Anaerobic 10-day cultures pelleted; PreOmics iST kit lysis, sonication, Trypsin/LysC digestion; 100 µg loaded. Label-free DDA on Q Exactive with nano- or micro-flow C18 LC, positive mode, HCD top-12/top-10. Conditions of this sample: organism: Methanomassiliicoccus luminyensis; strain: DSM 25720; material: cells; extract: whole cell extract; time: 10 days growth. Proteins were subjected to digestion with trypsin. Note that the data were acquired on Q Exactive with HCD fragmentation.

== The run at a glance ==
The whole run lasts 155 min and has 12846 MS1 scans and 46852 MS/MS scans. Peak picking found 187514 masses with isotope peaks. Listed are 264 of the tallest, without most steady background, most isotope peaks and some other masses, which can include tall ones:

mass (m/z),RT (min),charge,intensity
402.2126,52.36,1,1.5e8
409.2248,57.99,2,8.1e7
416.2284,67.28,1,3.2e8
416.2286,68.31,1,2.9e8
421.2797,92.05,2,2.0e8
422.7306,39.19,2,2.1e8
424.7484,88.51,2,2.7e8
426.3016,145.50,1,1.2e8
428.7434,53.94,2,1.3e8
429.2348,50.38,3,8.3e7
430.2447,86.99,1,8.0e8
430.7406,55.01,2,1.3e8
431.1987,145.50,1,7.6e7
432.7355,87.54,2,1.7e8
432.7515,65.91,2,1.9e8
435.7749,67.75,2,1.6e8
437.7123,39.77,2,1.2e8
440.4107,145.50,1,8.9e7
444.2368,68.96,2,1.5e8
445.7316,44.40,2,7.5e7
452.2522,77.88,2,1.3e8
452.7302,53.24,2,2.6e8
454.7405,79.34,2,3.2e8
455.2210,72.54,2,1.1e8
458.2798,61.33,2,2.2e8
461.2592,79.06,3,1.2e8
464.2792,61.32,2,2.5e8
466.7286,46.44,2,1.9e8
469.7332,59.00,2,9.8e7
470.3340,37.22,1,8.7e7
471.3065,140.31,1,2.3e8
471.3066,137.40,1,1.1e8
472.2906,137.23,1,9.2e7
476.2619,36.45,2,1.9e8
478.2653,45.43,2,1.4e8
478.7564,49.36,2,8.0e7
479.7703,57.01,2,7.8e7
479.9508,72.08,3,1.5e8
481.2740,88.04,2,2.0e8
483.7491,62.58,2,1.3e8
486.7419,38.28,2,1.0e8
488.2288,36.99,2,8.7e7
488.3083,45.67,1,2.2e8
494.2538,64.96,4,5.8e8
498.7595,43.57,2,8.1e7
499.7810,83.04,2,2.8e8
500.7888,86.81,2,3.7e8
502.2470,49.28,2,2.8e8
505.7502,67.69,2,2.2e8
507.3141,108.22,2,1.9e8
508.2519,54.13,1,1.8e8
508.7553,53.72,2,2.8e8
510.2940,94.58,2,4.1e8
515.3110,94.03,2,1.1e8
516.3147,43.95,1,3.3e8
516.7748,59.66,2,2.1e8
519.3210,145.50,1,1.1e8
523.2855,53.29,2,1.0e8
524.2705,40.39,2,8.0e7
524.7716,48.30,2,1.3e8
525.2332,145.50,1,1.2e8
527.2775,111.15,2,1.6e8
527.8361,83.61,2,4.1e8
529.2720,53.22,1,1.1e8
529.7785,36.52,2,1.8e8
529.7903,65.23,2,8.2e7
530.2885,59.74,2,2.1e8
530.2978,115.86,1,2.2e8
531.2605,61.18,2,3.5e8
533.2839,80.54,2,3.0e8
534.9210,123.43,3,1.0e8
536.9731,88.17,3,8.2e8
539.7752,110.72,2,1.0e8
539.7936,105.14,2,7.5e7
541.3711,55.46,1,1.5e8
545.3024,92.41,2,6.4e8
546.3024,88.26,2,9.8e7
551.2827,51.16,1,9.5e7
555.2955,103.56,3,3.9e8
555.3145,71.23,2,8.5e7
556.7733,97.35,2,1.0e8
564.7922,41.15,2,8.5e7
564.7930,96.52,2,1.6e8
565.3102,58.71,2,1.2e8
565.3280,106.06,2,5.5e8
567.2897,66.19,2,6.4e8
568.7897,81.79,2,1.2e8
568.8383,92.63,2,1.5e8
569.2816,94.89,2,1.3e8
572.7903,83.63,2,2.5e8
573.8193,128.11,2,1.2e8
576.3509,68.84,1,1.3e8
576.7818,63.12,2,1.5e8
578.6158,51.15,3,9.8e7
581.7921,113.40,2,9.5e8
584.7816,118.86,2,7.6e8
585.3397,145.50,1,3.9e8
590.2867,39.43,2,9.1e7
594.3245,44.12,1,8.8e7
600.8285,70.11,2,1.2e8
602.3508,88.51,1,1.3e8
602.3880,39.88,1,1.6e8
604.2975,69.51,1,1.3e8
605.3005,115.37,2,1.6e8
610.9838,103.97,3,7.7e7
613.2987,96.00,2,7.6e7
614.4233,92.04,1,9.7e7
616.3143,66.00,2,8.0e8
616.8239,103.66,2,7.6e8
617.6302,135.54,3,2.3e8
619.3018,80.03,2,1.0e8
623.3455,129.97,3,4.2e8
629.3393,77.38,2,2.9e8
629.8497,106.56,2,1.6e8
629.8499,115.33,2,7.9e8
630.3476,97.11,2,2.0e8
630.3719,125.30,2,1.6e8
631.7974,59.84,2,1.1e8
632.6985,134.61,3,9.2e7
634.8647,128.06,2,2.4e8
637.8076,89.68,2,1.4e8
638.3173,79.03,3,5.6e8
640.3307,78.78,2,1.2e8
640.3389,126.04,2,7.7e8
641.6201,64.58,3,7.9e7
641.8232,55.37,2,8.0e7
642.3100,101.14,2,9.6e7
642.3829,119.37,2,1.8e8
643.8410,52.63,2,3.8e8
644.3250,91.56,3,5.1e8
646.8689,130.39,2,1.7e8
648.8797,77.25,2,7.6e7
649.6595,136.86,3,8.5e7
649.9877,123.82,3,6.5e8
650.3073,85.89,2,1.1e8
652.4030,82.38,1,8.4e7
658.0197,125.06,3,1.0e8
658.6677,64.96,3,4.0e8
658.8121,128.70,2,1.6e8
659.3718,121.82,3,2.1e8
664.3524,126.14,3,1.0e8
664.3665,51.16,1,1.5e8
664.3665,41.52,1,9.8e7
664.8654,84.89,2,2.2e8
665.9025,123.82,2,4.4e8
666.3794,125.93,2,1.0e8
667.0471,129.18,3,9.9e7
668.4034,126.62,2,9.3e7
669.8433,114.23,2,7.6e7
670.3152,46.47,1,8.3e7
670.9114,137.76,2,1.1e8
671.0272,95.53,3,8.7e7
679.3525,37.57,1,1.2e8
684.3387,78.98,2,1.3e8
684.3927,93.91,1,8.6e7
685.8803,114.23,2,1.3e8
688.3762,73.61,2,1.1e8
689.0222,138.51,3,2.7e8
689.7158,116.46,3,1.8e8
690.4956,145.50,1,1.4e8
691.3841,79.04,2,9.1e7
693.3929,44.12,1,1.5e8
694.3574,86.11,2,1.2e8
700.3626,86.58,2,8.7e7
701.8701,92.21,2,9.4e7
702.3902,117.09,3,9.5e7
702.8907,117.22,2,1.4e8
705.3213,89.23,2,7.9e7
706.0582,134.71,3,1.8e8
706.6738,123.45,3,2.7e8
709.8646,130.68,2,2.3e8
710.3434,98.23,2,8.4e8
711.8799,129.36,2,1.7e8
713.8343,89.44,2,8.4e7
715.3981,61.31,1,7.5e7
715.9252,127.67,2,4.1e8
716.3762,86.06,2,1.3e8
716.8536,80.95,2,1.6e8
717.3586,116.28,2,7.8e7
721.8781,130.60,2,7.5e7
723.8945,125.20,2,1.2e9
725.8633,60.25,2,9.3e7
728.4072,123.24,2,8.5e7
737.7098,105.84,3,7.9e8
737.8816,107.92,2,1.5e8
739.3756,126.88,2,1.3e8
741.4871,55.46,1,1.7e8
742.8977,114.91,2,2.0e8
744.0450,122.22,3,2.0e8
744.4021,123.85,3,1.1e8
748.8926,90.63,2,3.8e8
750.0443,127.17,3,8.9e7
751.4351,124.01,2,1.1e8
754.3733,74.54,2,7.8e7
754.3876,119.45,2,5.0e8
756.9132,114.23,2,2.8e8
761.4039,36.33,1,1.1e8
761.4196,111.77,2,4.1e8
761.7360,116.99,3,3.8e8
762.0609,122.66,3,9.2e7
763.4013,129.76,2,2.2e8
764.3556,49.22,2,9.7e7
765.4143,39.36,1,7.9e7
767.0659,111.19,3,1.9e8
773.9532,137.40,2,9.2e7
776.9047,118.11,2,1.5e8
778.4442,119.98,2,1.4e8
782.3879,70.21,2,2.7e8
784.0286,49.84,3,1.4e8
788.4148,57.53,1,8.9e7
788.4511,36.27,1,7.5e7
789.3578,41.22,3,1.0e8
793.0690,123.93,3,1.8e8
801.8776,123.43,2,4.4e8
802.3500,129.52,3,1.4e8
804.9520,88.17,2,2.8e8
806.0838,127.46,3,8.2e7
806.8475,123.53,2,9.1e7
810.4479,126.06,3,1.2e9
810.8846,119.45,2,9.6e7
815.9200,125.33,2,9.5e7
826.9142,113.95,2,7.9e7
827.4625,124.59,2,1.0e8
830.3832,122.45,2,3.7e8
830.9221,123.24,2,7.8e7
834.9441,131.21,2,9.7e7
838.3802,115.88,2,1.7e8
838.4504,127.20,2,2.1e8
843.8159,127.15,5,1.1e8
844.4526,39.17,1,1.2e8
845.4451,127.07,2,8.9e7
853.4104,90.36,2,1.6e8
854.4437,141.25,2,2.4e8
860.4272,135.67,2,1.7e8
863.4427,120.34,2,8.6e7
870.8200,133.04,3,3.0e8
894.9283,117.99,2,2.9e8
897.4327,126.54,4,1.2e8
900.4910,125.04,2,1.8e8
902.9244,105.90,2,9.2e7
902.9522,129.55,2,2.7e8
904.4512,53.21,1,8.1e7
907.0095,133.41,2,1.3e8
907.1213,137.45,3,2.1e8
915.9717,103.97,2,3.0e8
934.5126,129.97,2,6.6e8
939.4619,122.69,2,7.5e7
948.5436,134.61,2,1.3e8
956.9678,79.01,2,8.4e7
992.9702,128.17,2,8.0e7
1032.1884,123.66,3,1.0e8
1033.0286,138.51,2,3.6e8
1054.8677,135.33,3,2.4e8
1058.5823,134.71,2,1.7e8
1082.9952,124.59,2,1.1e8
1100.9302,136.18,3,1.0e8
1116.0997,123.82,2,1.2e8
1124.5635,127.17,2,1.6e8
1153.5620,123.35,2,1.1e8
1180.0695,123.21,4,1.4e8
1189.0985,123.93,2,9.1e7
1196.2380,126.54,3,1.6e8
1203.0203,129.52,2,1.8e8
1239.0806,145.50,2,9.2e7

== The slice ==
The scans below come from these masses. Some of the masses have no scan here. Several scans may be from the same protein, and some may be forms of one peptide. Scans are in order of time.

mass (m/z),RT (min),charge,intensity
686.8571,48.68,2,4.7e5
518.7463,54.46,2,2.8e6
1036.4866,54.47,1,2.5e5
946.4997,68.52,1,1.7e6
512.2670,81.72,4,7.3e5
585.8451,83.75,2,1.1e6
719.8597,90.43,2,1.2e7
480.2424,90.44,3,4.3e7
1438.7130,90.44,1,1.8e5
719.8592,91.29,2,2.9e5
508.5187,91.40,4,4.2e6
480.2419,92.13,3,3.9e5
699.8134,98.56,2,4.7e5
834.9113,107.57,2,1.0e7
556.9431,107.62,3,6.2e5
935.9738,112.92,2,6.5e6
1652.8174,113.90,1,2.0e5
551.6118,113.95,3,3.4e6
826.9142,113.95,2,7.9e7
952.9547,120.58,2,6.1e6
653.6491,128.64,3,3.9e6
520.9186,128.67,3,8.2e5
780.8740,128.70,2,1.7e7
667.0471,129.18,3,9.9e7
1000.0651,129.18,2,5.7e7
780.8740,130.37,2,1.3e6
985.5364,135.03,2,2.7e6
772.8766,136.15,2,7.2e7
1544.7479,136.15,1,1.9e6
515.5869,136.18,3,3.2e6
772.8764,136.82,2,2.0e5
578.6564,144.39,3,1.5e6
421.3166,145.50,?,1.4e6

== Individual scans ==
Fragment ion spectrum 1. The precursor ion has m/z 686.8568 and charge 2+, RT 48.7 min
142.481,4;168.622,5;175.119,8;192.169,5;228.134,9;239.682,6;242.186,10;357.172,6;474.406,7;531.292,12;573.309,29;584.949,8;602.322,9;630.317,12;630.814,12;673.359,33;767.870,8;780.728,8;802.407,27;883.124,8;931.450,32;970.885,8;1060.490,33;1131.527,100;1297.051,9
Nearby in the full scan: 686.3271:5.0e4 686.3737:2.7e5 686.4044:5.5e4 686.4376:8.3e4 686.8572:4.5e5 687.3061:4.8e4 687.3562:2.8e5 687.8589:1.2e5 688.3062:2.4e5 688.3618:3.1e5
Possible sequences: unassigned

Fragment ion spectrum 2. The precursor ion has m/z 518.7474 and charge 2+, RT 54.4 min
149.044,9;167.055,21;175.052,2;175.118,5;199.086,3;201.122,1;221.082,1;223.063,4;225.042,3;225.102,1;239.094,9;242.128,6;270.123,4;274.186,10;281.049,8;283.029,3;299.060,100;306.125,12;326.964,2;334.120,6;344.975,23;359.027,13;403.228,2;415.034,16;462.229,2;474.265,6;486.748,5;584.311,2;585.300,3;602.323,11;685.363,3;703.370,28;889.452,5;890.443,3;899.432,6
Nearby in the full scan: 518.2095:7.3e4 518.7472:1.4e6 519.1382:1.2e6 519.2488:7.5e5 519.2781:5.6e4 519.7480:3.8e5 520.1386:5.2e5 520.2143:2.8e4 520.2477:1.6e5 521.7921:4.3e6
Possible sequences: {"M(ox)WTQAEVR": 0.99}
Marked peaks:
175.12	y(1)
270.12	b(2)-CH4SO
274.19	y(2)
306.13	a(2)
334.12	b(2)
403.23	y(3)
474.27	y(4)
486.75	p-CH4SO++
584.31	y(5)-H2O
585.30	y(5)-NH3
602.32	y(5)
685.36	y(6)-H2O
703.37	y(6)
889.45	y(7)

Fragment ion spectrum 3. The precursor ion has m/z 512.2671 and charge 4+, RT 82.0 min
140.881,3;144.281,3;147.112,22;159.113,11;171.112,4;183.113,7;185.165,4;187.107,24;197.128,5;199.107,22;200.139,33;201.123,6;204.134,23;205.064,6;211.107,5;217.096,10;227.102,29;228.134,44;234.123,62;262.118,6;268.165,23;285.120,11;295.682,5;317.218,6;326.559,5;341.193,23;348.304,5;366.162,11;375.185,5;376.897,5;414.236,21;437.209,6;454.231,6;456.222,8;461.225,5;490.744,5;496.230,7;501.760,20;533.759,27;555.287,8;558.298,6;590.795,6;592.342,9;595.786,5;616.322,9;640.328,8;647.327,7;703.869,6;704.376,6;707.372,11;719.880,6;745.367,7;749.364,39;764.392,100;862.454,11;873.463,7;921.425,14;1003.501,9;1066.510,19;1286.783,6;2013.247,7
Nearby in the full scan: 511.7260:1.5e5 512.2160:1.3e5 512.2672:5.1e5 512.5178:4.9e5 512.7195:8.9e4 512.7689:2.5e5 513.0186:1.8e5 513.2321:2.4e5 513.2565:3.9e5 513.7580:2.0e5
Possible sequences: {"AEKPHM(ox)NLVFIGHVDHGK as its M+1 isotope": 0.85, "other": 0.15}
Marked peaks:
147.11	y(1)
187.11	y(2)-NH3
204.13	y(2)
341.19	y(3)
375.19	y(7)++
456.22	y(4)
555.29	y(5)
640.33	b(11)-NH3++
749.36	y(7)
862.45	y(8)

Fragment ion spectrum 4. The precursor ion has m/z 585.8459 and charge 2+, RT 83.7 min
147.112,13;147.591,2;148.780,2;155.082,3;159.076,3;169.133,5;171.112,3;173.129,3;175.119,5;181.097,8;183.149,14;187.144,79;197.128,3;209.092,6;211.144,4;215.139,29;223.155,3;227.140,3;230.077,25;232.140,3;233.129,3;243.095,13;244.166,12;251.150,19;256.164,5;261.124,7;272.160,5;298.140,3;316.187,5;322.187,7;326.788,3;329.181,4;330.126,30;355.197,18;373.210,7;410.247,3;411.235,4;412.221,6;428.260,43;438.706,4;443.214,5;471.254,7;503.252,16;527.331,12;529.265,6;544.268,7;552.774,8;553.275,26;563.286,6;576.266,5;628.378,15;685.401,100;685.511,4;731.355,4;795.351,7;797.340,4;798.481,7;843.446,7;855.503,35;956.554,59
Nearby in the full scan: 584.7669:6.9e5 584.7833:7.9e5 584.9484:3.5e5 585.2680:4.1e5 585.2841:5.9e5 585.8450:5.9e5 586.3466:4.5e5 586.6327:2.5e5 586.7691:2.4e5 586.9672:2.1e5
Possible sequences: {"TITGIGTVPVGR": 0.99}
Marked peaks:
159.08	TG internal
171.11	GI internal
175.12	y(1)
187.14	a(2)
197.13	b(2)-H2O
215.14	b(2)
232.14	y(2)
272.16	ITG internal
316.19	b(3)
329.18	TGIG internal
355.20	b(4)-H2O
373.21	b(4)
411.24	y(4)-NH3
428.26	y(4)
527.33	y(5)
628.38	y(6)
685.40	y(7)
798.48	y(8)
855.50	y(9)
956.55	y(10)

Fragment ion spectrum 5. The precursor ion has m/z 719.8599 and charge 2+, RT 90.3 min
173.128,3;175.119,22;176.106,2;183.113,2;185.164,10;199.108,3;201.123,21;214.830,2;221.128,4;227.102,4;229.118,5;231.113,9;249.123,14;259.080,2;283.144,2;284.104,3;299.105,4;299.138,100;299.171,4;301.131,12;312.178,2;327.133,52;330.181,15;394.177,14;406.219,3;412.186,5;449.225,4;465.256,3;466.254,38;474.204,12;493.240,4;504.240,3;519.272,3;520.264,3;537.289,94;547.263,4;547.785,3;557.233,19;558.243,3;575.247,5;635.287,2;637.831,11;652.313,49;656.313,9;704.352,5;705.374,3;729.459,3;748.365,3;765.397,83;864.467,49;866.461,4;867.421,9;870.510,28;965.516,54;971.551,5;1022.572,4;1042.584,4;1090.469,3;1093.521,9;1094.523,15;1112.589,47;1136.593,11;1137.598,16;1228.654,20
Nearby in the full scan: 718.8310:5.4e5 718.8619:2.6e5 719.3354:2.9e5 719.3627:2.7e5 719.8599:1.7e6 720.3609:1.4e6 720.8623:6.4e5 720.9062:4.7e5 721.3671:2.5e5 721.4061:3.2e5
Possible sequences: {"YYFTVIDAPGHR": 0.99}
Marked peaks:
173.13	TV-CO internal
175.12	y(1)
183.11	TV-H2O internal
201.12	TV internal
221.13	FT-CO internal
229.12	ID internal
231.11	FT-H2O internal
249.12	FT internal
299.14	a(2)
312.18	y(2)
327.13	b(2)
394.18	YFT-H2O internal
412.19	YFT internal
449.23	y(4)-NH3
466.25	y(4)
474.20	b(3)
520.26	y(5)-NH3
537.29	y(5)
547.79	y(10)-H2O++
557.23	b(4)-H2O
575.25	b(4)
635.29	y(6)-NH3
652.31	y(6)
656.31	b(5)-H2O
748.37	y(7)-NH3
765.40	y(7)
864.47	y(8)
965.52	y(9)
1112.59	y(10)

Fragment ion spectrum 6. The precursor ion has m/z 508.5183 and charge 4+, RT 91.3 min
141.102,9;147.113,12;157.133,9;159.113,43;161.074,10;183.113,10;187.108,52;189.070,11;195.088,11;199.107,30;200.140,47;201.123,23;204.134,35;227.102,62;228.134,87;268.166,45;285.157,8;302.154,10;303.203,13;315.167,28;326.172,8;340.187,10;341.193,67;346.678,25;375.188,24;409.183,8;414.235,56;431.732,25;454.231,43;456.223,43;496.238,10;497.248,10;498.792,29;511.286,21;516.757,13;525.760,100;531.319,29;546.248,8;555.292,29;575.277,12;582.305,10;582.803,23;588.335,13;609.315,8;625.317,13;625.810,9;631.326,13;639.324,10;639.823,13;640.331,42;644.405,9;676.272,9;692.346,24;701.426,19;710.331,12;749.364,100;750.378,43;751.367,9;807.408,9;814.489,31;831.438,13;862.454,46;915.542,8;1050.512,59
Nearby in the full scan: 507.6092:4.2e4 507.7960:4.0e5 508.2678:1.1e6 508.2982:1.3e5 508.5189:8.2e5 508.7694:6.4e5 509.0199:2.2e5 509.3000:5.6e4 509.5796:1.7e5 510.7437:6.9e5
Possible sequences: {"AEKPHMNLVFIGHVDHGK as its M+2 isotope": 0.90}
Marked peaks:
147.11	y(1)
187.11	y(2)-NH3
204.13	y(2)
341.19	y(3)
346.68	y(6)++
375.19	y(7)++
409.18	GHVD internal
431.73	y(8)++
456.22	y(4)
555.29	y(5)
609.32	b(16)+++
692.35	y(6)
749.36	y(7)
862.45	y(8)

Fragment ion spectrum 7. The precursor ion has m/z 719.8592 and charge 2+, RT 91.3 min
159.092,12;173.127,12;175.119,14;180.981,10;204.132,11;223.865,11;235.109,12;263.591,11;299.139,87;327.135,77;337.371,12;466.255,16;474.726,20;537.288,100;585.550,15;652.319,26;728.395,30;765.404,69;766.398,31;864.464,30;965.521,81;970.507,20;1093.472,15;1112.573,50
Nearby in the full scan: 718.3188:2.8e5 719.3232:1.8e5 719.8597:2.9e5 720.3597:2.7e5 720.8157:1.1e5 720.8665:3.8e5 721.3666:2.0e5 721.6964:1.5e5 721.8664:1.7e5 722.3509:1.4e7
The same precursor as scan 5. Shared peaks include that scan's b(2), y(1), y(4), y(5), y(6), y(7), y(8) and y(9).
Possible sequences: {"YYFTVIDAPGHR": 0.99}
Marked peaks:
175.12	y(1)
299.14	a(2)
327.14	b(2)
466.26	y(4)
537.29	y(5)
652.32	y(6)
765.40	y(7)
864.46	y(8)
965.52	y(9)

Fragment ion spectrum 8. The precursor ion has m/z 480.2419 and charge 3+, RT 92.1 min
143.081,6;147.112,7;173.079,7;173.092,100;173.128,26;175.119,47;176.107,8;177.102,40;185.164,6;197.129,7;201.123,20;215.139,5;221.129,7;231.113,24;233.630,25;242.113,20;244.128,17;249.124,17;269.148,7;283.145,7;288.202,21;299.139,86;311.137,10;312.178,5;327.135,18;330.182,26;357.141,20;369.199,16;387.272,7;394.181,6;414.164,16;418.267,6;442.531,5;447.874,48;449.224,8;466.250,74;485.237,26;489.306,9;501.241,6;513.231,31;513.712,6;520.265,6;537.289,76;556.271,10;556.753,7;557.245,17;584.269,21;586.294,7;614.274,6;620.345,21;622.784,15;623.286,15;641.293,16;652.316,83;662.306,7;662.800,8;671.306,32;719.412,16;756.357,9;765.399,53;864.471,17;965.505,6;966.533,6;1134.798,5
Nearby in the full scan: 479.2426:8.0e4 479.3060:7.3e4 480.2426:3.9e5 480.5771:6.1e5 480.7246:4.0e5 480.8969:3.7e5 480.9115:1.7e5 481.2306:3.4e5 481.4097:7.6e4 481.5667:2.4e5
The same neutral mass as scan 7, in a different charge state. The peaks in common include that scan's b(2), y(1), y(4), y(5), y(6), y(7) and y(8).
Possible sequences: {"YYFTVIDAPGHR": 0.99}
Marked peaks:
173.13	TV-CO internal
175.12	y(1)
201.12	TV internal
221.13	FT-CO internal
231.11	FT-H2O internal
233.63	y(4)++
249.12	FT internal
269.15	y(5)++
283.15	YF-CO internal
299.14	a(2)
311.14	YF internal
312.18	y(2)
327.14	b(2)
369.20	y(3)
449.22	y(4)-NH3
466.25	y(4)
520.27	y(5)-NH3
537.29	y(5)
557.25	b(4)-H2O
652.32	y(6)
765.40	y(7)
864.47	y(8)

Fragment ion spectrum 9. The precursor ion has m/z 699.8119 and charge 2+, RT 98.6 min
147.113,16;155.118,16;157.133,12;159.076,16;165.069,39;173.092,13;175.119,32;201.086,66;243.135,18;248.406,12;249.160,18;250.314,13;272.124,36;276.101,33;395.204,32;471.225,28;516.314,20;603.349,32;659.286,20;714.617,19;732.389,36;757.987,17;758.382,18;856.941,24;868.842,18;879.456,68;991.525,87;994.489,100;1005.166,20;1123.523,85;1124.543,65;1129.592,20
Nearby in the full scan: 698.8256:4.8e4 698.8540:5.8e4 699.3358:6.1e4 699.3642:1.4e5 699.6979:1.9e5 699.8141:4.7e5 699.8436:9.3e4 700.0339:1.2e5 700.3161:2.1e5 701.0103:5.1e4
Possible sequences: {"M(ox)QEDFESVLER": 0.98}
Marked peaks:
175.12	y(1)
276.10	b(2)
516.31	y(4)
603.35	y(5)
732.39	y(6)
879.46	y(7)
994.49	y(8)
1123.52	y(9)

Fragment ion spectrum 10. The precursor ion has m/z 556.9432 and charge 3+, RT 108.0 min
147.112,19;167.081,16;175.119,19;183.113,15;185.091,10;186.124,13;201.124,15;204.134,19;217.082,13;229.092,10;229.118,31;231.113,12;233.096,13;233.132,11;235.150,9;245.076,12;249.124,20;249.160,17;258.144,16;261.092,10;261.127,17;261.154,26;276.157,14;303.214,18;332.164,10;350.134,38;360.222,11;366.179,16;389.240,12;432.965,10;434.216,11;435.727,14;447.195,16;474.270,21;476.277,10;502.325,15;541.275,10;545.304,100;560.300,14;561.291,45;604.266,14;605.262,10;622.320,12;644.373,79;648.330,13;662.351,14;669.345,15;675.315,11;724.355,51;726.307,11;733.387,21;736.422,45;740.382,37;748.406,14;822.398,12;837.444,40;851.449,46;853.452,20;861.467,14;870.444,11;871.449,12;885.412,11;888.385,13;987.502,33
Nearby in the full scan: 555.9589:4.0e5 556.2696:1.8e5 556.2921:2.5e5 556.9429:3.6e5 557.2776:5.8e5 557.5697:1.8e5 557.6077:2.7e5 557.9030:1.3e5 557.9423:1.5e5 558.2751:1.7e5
Possible sequences: {"M(ox)LADTGNVDAYLIEK": 0.99}
Marked peaks:
147.11	y(1)
233.13	a(2)
258.14	y(2)-H2O
261.13	b(2)
276.16	y(2)
332.16	b(3)
350.13	DAY internal
389.24	y(3)
447.20	b(4)
502.33	y(4)
561.29	y(10)++
605.26	b(6)
669.35	y(12)++
736.42	y(6)
851.45	y(7)

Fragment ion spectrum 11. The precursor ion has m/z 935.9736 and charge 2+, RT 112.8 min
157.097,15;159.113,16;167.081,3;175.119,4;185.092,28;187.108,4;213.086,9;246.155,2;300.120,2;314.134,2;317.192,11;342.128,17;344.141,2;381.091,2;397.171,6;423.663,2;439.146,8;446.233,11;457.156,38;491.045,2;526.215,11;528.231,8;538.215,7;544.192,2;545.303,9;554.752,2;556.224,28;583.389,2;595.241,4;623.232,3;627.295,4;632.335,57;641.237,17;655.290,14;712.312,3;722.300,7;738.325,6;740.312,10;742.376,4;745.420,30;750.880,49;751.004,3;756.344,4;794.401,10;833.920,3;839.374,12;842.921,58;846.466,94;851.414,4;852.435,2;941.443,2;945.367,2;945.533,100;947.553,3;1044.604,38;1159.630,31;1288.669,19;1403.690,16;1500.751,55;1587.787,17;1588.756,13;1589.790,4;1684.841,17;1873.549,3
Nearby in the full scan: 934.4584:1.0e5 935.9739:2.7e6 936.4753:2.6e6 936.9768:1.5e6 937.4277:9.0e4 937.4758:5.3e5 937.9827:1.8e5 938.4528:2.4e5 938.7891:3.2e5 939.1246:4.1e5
Possible sequences: unidentified

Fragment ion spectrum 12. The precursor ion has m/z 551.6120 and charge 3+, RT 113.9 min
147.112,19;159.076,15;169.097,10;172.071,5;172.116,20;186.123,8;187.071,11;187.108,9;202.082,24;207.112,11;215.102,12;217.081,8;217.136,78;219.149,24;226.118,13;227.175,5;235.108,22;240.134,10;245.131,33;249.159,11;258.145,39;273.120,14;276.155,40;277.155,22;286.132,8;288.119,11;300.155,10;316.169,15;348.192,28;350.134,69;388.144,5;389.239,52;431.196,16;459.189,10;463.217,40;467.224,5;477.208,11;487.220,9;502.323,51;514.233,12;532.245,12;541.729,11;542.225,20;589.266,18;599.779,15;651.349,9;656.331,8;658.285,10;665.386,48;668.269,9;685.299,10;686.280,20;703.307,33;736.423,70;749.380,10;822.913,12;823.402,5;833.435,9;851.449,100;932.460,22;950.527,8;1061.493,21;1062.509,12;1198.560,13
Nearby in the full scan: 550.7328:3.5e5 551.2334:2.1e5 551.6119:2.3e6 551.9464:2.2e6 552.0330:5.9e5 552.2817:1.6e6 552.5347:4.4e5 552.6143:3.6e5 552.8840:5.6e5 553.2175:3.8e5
Against scan 10, the neutral mass is about 15.99 Da lighter. The peaks in common include that scan's y(1), y(2), y(3), y(4), y(6) and y(7). Moved by the same mass: that scan's b(2) to 245.13, b(3) to 316.17, b(4) to 431.20, b(6) to 589.27.
Possible sequences: {"MLADTGNVDAYLIEK": 0.99}
Marked peaks:
147.11	y(1)
159.08	TG internal
172.07	GN internal
187.07	AD internal
187.11	VD-CO internal
207.11	AY-CO internal
215.10	VD internal
217.08	DT internal
217.14	a(2)
227.18	LI internal
235.11	AY internal
245.13	b(2)
249.16	YL-CO internal
258.15	y(2)-H2O
273.12	TGN internal
276.16	y(2)
277.16	YL internal
288.12	ADT internal
300.16	LAD internal
316.17	b(3)
348.19	AYL internal
350.13	DAY internal
388.14	DTGN internal
389.24	y(3)
431.20	b(4)
463.22	DAYL internal
502.32	y(4)
514.23	b(5)-H2O
532.25	b(5)
589.27	b(6)
665.39	y(5)
685.30	b(7)-H2O
686.28	b(7)-NH3
703.31	b(7)
736.42	y(6)
833.44	y(7)-H2O
851.45	y(7)
950.53	y(8)

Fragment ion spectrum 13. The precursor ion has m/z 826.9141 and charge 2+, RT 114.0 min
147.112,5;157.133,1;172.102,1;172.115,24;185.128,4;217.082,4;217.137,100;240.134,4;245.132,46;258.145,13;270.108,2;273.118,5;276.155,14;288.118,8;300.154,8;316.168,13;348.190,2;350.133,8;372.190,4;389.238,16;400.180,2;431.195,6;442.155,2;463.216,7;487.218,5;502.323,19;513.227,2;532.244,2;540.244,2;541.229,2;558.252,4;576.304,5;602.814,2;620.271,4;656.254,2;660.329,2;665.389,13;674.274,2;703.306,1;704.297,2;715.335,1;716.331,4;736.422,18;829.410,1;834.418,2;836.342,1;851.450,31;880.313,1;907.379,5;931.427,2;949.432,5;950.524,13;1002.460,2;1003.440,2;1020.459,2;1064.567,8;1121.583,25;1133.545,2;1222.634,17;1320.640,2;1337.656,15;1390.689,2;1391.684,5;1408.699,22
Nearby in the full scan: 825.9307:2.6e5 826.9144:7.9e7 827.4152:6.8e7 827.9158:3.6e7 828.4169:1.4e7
Same neutral mass as scan 12, in a different charge state and at about the same time. Shared peaks include that scan's y(1), y(2), y(3), y(4), y(5), y(6), y(7) and y(8).
Possible sequences: {"MLADTGNVDAYLIEK": 0.99}
Marked peaks:
147.11	y(1)
157.13	LA-CO internal
185.13	LA internal
217.08	DT internal
217.14	a(2)
245.13	b(2)
258.15	y(2)-H2O
270.11	ADT-H2O internal
273.12	TGN internal
276.16	y(2)
288.12	ADT internal
300.15	LAD internal
316.17	b(3)
348.19	AYL internal
350.13	DAY internal
372.19	TGNV internal
389.24	y(3)
400.18	NVDA internal
431.20	b(4)
463.22	DAYL internal
502.32	y(4)
532.24	b(5)
602.81	y(11)-H2O++
660.33	y(12)-H2O++
665.39	y(5)
703.31	b(7)
736.42	y(6)
834.42	y(7)-NH3
851.45	y(7)
950.52	y(8)
1064.57	y(9)
1121.58	y(10)
1222.63	y(11)
1320.64	y(12)-NH3
1337.66	y(12)
1390.69	y(13)-H2O
1391.68	y(13)-NH3
1408.70	y(13)

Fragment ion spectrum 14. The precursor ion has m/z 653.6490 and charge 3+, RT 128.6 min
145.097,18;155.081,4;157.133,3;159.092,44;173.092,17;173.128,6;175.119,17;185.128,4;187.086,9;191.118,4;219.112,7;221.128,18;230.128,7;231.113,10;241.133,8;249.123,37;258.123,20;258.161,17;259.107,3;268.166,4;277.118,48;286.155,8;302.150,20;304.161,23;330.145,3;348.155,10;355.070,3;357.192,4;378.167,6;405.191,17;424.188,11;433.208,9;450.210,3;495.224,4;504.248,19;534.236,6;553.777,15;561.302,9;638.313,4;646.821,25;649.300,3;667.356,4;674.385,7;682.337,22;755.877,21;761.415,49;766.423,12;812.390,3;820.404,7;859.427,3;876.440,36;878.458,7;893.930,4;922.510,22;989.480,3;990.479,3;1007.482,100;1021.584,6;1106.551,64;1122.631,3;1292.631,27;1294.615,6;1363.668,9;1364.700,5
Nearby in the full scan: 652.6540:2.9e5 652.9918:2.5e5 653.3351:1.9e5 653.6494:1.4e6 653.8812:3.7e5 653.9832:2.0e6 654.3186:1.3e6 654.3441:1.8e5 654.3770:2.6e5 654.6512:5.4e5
Possible sequences: {"ATFEFAWVMDSLKEER": 0.99}
Marked peaks:
145.10	a(2)
155.08	b(2)-H2O
159.09	imm W
173.09	b(2)
175.12	y(1)
191.12	FA-CO internal
219.11	FA internal
221.13	TF-CO internal
230.13	AW-CO internal
231.11	TF-H2O internal
249.12	TF internal
258.12	AW internal
259.11	FE-H2O internal
277.12	FE internal
286.16	y(2)-H2O
302.15	b(3)-H2O
304.16	y(2)
330.15	EFA-H2O internal
348.16	EFA internal
357.19	AWV internal
378.17	TFE internal
405.19	FAW internal
424.19	FEF internal
433.21	y(3)
495.22	FEFA internal
504.25	y(8)++
534.24	EFAW internal
553.78	y(9)++
561.30	y(4)
638.31	y(10)-NH3++
646.82	y(10)++
649.30	b(6)-H2O
674.39	y(5)
682.34	y(11)++
755.88	y(12)++
761.42	y(6)
820.40	y(13)++
859.43	y(7)-NH3
876.44	y(7)
893.93	y(14)++
989.48	y(8)-H2O
990.48	y(8)-H2O isotope
1007.48	y(8)
1106.55	y(9)
1292.63	y(10)
1363.67	y(11)

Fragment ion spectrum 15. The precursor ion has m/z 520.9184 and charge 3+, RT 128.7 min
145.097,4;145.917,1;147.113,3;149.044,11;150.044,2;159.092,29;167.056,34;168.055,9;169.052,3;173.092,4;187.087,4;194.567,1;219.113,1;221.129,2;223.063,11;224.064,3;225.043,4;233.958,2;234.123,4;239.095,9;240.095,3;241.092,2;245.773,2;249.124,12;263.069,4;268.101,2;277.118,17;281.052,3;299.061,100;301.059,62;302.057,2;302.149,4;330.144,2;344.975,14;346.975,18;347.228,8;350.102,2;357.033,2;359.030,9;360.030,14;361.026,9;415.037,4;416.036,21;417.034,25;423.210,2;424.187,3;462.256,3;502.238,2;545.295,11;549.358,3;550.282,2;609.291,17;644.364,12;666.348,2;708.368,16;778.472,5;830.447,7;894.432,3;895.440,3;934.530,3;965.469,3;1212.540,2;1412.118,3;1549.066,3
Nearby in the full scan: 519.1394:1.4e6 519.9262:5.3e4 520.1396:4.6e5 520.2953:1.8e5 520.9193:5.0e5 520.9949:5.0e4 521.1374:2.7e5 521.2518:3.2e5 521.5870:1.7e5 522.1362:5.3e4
Against scan 14, this peptide measures about 398.19 Da lighter. Shared peaks include that scan's b(2). Moved by the same mass: scan 14's y(8) to 609.29 (y(5) here), y(10) to 894.43 (y(7) here), y(11) to 965.47 (y(8) here).
Possible sequences: {"ATFEFAWVM(ox)DSLK": 0.99}
Marked peaks:
145.10	a(2)
147.11	y(1)
159.09	imm W
173.09	b(2)
302.15	b(3)-H2O
347.23	y(3)
462.26	y(4)
545.30	y(5)-CH4SO
609.29	y(5)
644.36	y(6)-CH4SO
894.43	y(7)
895.44	y(7) isotope
965.47	y(8)

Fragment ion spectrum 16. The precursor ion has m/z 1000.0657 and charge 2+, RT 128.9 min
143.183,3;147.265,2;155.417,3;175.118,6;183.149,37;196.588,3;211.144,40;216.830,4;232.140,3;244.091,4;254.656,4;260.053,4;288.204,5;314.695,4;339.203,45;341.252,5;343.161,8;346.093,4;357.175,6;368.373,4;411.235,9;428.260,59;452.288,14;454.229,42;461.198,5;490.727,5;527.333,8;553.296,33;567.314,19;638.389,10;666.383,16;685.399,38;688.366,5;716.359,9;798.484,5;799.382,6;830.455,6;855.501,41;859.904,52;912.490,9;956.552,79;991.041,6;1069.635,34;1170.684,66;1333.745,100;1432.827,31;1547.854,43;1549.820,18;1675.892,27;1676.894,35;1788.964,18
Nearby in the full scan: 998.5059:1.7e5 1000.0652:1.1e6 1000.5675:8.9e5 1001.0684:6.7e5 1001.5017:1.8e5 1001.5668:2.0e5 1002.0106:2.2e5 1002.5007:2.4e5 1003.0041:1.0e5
Possible sequences: unassigned

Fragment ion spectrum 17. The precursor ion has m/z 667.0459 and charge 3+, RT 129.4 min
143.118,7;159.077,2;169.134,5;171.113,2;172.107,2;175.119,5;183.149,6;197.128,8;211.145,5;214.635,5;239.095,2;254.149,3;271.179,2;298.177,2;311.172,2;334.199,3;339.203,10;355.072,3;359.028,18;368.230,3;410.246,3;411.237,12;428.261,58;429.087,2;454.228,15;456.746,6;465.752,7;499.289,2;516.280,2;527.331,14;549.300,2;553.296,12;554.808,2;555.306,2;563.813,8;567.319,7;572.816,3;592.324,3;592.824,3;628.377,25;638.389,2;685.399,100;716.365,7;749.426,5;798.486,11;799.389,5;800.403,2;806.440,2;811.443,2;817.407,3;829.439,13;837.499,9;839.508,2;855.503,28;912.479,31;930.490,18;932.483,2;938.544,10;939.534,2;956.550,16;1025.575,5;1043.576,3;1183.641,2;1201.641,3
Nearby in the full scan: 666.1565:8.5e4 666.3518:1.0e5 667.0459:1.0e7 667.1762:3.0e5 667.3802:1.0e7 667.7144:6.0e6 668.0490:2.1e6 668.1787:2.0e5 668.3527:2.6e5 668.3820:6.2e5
Possible sequences: no confident match

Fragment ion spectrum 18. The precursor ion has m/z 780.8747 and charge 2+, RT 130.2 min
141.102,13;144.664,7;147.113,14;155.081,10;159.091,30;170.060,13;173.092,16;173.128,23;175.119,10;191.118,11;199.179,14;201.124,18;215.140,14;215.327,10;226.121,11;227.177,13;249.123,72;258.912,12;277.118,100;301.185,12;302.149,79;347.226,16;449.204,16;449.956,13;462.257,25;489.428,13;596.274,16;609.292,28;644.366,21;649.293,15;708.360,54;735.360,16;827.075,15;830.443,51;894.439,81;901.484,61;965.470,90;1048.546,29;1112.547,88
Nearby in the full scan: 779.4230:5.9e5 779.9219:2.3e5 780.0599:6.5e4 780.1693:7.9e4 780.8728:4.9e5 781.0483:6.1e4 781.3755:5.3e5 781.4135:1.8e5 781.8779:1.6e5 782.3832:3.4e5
The same neutral mass as scan 15, in a different charge state, but 2 min later. Shared peaks include that scan's b(2), y(1), y(3), y(4), y(5), y(7) and y(8).
Possible sequences: {"ATFEFAWVM(ox)DSLK": 0.99}
Marked peaks:
147.11	y(1)
155.08	b(2)-H2O
159.09	imm W
173.09	b(2)
173.13	SL-CO internal
201.12	SL internal
249.12	TF internal
277.12	FE internal
302.15	b(3)-H2O
347.23	y(3)
449.20	b(4)
462.26	y(4)
596.27	b(5)
609.29	y(5)
644.37	y(6)-CH4SO
649.29	b(6)-H2O
708.36	y(6)
830.44	y(7)-CH4SO
894.44	y(7)
901.48	y(8)-CH4SO
965.47	y(8)
1048.55	y(9)-CH4SO
1112.55	y(9)

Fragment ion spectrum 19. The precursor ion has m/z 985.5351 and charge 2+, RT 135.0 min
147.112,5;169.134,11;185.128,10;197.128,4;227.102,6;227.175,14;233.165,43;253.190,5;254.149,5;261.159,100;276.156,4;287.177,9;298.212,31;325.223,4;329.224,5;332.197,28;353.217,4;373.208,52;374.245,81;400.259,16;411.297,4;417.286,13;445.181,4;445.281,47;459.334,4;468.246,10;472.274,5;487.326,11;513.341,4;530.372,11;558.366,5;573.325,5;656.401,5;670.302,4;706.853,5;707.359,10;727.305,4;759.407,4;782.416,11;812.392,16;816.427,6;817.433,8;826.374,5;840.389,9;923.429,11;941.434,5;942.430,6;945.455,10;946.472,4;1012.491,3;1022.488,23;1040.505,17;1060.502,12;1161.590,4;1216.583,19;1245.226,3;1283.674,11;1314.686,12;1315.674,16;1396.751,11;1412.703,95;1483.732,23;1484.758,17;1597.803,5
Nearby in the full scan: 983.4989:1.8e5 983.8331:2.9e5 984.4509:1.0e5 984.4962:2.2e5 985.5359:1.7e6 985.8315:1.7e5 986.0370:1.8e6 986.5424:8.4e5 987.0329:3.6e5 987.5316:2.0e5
Possible sequences: no confident match

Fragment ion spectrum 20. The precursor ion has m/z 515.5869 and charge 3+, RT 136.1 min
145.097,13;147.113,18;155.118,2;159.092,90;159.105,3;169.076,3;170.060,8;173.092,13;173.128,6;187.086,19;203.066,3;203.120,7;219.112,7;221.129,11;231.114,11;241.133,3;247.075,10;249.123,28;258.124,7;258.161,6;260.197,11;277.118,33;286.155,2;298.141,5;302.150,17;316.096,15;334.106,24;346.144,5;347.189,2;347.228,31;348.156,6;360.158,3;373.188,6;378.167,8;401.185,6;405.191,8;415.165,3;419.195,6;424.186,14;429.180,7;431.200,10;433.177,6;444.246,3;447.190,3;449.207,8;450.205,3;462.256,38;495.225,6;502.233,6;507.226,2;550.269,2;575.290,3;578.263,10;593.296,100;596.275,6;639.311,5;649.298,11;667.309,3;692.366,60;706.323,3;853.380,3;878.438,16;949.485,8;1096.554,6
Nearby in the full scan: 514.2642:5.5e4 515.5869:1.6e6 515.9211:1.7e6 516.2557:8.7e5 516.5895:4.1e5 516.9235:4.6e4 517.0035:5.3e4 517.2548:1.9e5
Against scan 15, this peptide measures about 15.99 Da lighter. Shared peaks include scan 15's b(2), y(1), y(3) and y(4). Moved by the same mass: scan 15's y(5) to 593.30, y(7) to 878.44, y(8) to 949.49.
Possible sequences: {"ATFEFAWVMDSLK": 0.99}
Marked peaks:
145.10	a(2)
147.11	y(1)
159.09	imm W
173.09	b(2)
203.07	DS internal
203.12	VM-CO internal
219.11	FA internal
221.13	TF-CO internal
231.11	VM internal
247.08	MD internal
249.12	TF internal
258.12	AW internal
258.16	WV-CO internal
260.20	y(2)
277.12	FE internal
286.16	WV internal
302.15	b(3)-H2O
316.10	MDS-H2O internal
334.11	MDS internal
346.14	VMD internal
347.23	y(3)
348.16	EFA internal
360.16	TFE-H2O internal
378.17	TFE internal
405.19	FAW internal
424.19	FEF internal
433.18	VMDS internal
444.25	y(4)-H2O
447.19	MDSL internal
449.21	b(4)
462.26	y(4)
495.23	FEFA internal
575.29	y(5)-H2O
578.26	b(5)-H2O
593.30	y(5)
596.28	b(5)
639.31	a(6)
649.30	b(6)-H2O
667.31	b(6)
692.37	y(6)
853.38	b(7)
878.44	y(7)
949.49	y(8)
1096.55	y(9)

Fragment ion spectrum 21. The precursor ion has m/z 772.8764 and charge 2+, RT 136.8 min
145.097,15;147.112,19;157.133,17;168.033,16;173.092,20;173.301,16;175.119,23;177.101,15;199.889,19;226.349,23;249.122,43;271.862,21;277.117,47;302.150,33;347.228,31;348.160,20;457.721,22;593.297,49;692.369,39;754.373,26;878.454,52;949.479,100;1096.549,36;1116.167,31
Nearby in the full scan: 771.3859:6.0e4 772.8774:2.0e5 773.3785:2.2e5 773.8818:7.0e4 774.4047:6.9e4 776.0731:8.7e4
The same neutral mass as scan 20, in a different charge state. Recurring here: scan 20's b(2), y(1), y(3), y(5), y(6), y(7), y(8) and y(9).
Possible sequences: {"ATFEFAWVMDSLK": 0.99}
Marked peaks:
145.10	a(2)
147.11	y(1)
173.09	b(2)
249.12	TF internal
277.12	FE internal
302.15	b(3)-H2O
347.23	y(3)
593.30	y(5)
692.37	y(6)
878.45	y(7)
949.48	y(8)
1096.55	y(9)

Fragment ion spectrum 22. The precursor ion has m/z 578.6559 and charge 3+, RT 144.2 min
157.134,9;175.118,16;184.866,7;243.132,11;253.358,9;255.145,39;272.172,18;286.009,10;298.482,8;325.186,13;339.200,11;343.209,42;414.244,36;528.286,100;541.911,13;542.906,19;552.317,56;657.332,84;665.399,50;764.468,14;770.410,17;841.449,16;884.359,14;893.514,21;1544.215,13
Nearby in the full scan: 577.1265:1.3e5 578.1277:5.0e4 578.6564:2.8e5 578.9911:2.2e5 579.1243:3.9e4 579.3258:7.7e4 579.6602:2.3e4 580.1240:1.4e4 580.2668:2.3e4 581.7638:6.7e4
Possible sequences: {"NPLQVLVEAIENAAPR": 0.99}
Marked peaks:
175.12	y(1)
243.13	IE internal
255.15	y(2)-NH3
272.17	y(2)
325.19	b(3)
339.20	PLQ internal
343.21	y(3)
414.24	y(4)
528.29	y(5)
552.32	b(5)
657.33	y(6)
665.40	b(6)
764.47	b(7)
770.41	y(7)
841.45	y(8)
893.51	b(8)

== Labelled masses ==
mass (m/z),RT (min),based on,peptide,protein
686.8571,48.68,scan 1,unlabelled,-
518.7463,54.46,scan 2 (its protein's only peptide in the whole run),M(ox)WTQAEVR,eif5a (rests on one peptide)
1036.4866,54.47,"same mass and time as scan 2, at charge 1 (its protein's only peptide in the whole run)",M(ox)WTQAEVR,eif5a (rests on one peptide)
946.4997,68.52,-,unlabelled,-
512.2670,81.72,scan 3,AEKPHM(ox)NLVFIGHVDHGK as its M+1 isotope,tuf
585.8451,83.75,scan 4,TITGIGTVPVGR,tuf
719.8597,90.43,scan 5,YYFTVIDAPGHR,tuf
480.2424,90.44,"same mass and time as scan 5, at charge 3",YYFTVIDAPGHR,tuf
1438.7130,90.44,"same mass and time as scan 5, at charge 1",YYFTVIDAPGHR,tuf
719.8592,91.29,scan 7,YYFTVIDAPGHR,tuf
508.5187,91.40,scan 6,AEKPHMNLVFIGHVDHGK as its M+2 isotope,tuf
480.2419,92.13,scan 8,YYFTVIDAPGHR,tuf
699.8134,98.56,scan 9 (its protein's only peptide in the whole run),M(ox)QEDFESVLER,CO-methylating acetyl-CoA synthase (R9TBW4) (rests on one peptide)
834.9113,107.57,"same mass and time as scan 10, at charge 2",M(ox)LADTGNVDAYLIEK,tuf
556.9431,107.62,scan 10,M(ox)LADTGNVDAYLIEK,tuf
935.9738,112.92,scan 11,unlabelled,-
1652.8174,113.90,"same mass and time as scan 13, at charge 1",MLADTGNVDAYLIEK,tuf
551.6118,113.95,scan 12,MLADTGNVDAYLIEK,tuf
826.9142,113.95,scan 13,MLADTGNVDAYLIEK,tuf
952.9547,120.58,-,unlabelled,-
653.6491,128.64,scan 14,ATFEFAWVMDSLKEER,tuf
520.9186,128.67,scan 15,ATFEFAWVM(ox)DSLK,tuf
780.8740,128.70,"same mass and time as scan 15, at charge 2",ATFEFAWVM(ox)DSLK,tuf
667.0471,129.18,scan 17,unlabelled,-
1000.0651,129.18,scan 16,unlabelled,-
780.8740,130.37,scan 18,ATFEFAWVM(ox)DSLK,tuf
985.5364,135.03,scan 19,unlabelled,-
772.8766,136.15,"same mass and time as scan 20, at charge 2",ATFEFAWVMDSLK,tuf
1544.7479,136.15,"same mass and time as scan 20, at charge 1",ATFEFAWVMDSLK,tuf
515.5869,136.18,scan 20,ATFEFAWVMDSLK,tuf
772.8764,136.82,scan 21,ATFEFAWVMDSLK,tuf
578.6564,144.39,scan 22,NPLQVLVEAIENAAPR,rps7
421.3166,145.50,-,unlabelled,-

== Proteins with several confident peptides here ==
- Scans 3, 4, 5, 6, 7, 8, 10, 12, 13, 14, 15, 18, 20 and 21: 6 peptides of Elongation factor 1-alpha (tuf, R9TAT2, Methanomassiliicoccus intestinalis). These scans cover residues 2-19, 26-40, 51-66, 84-95 and 231-242 of its 421 residues.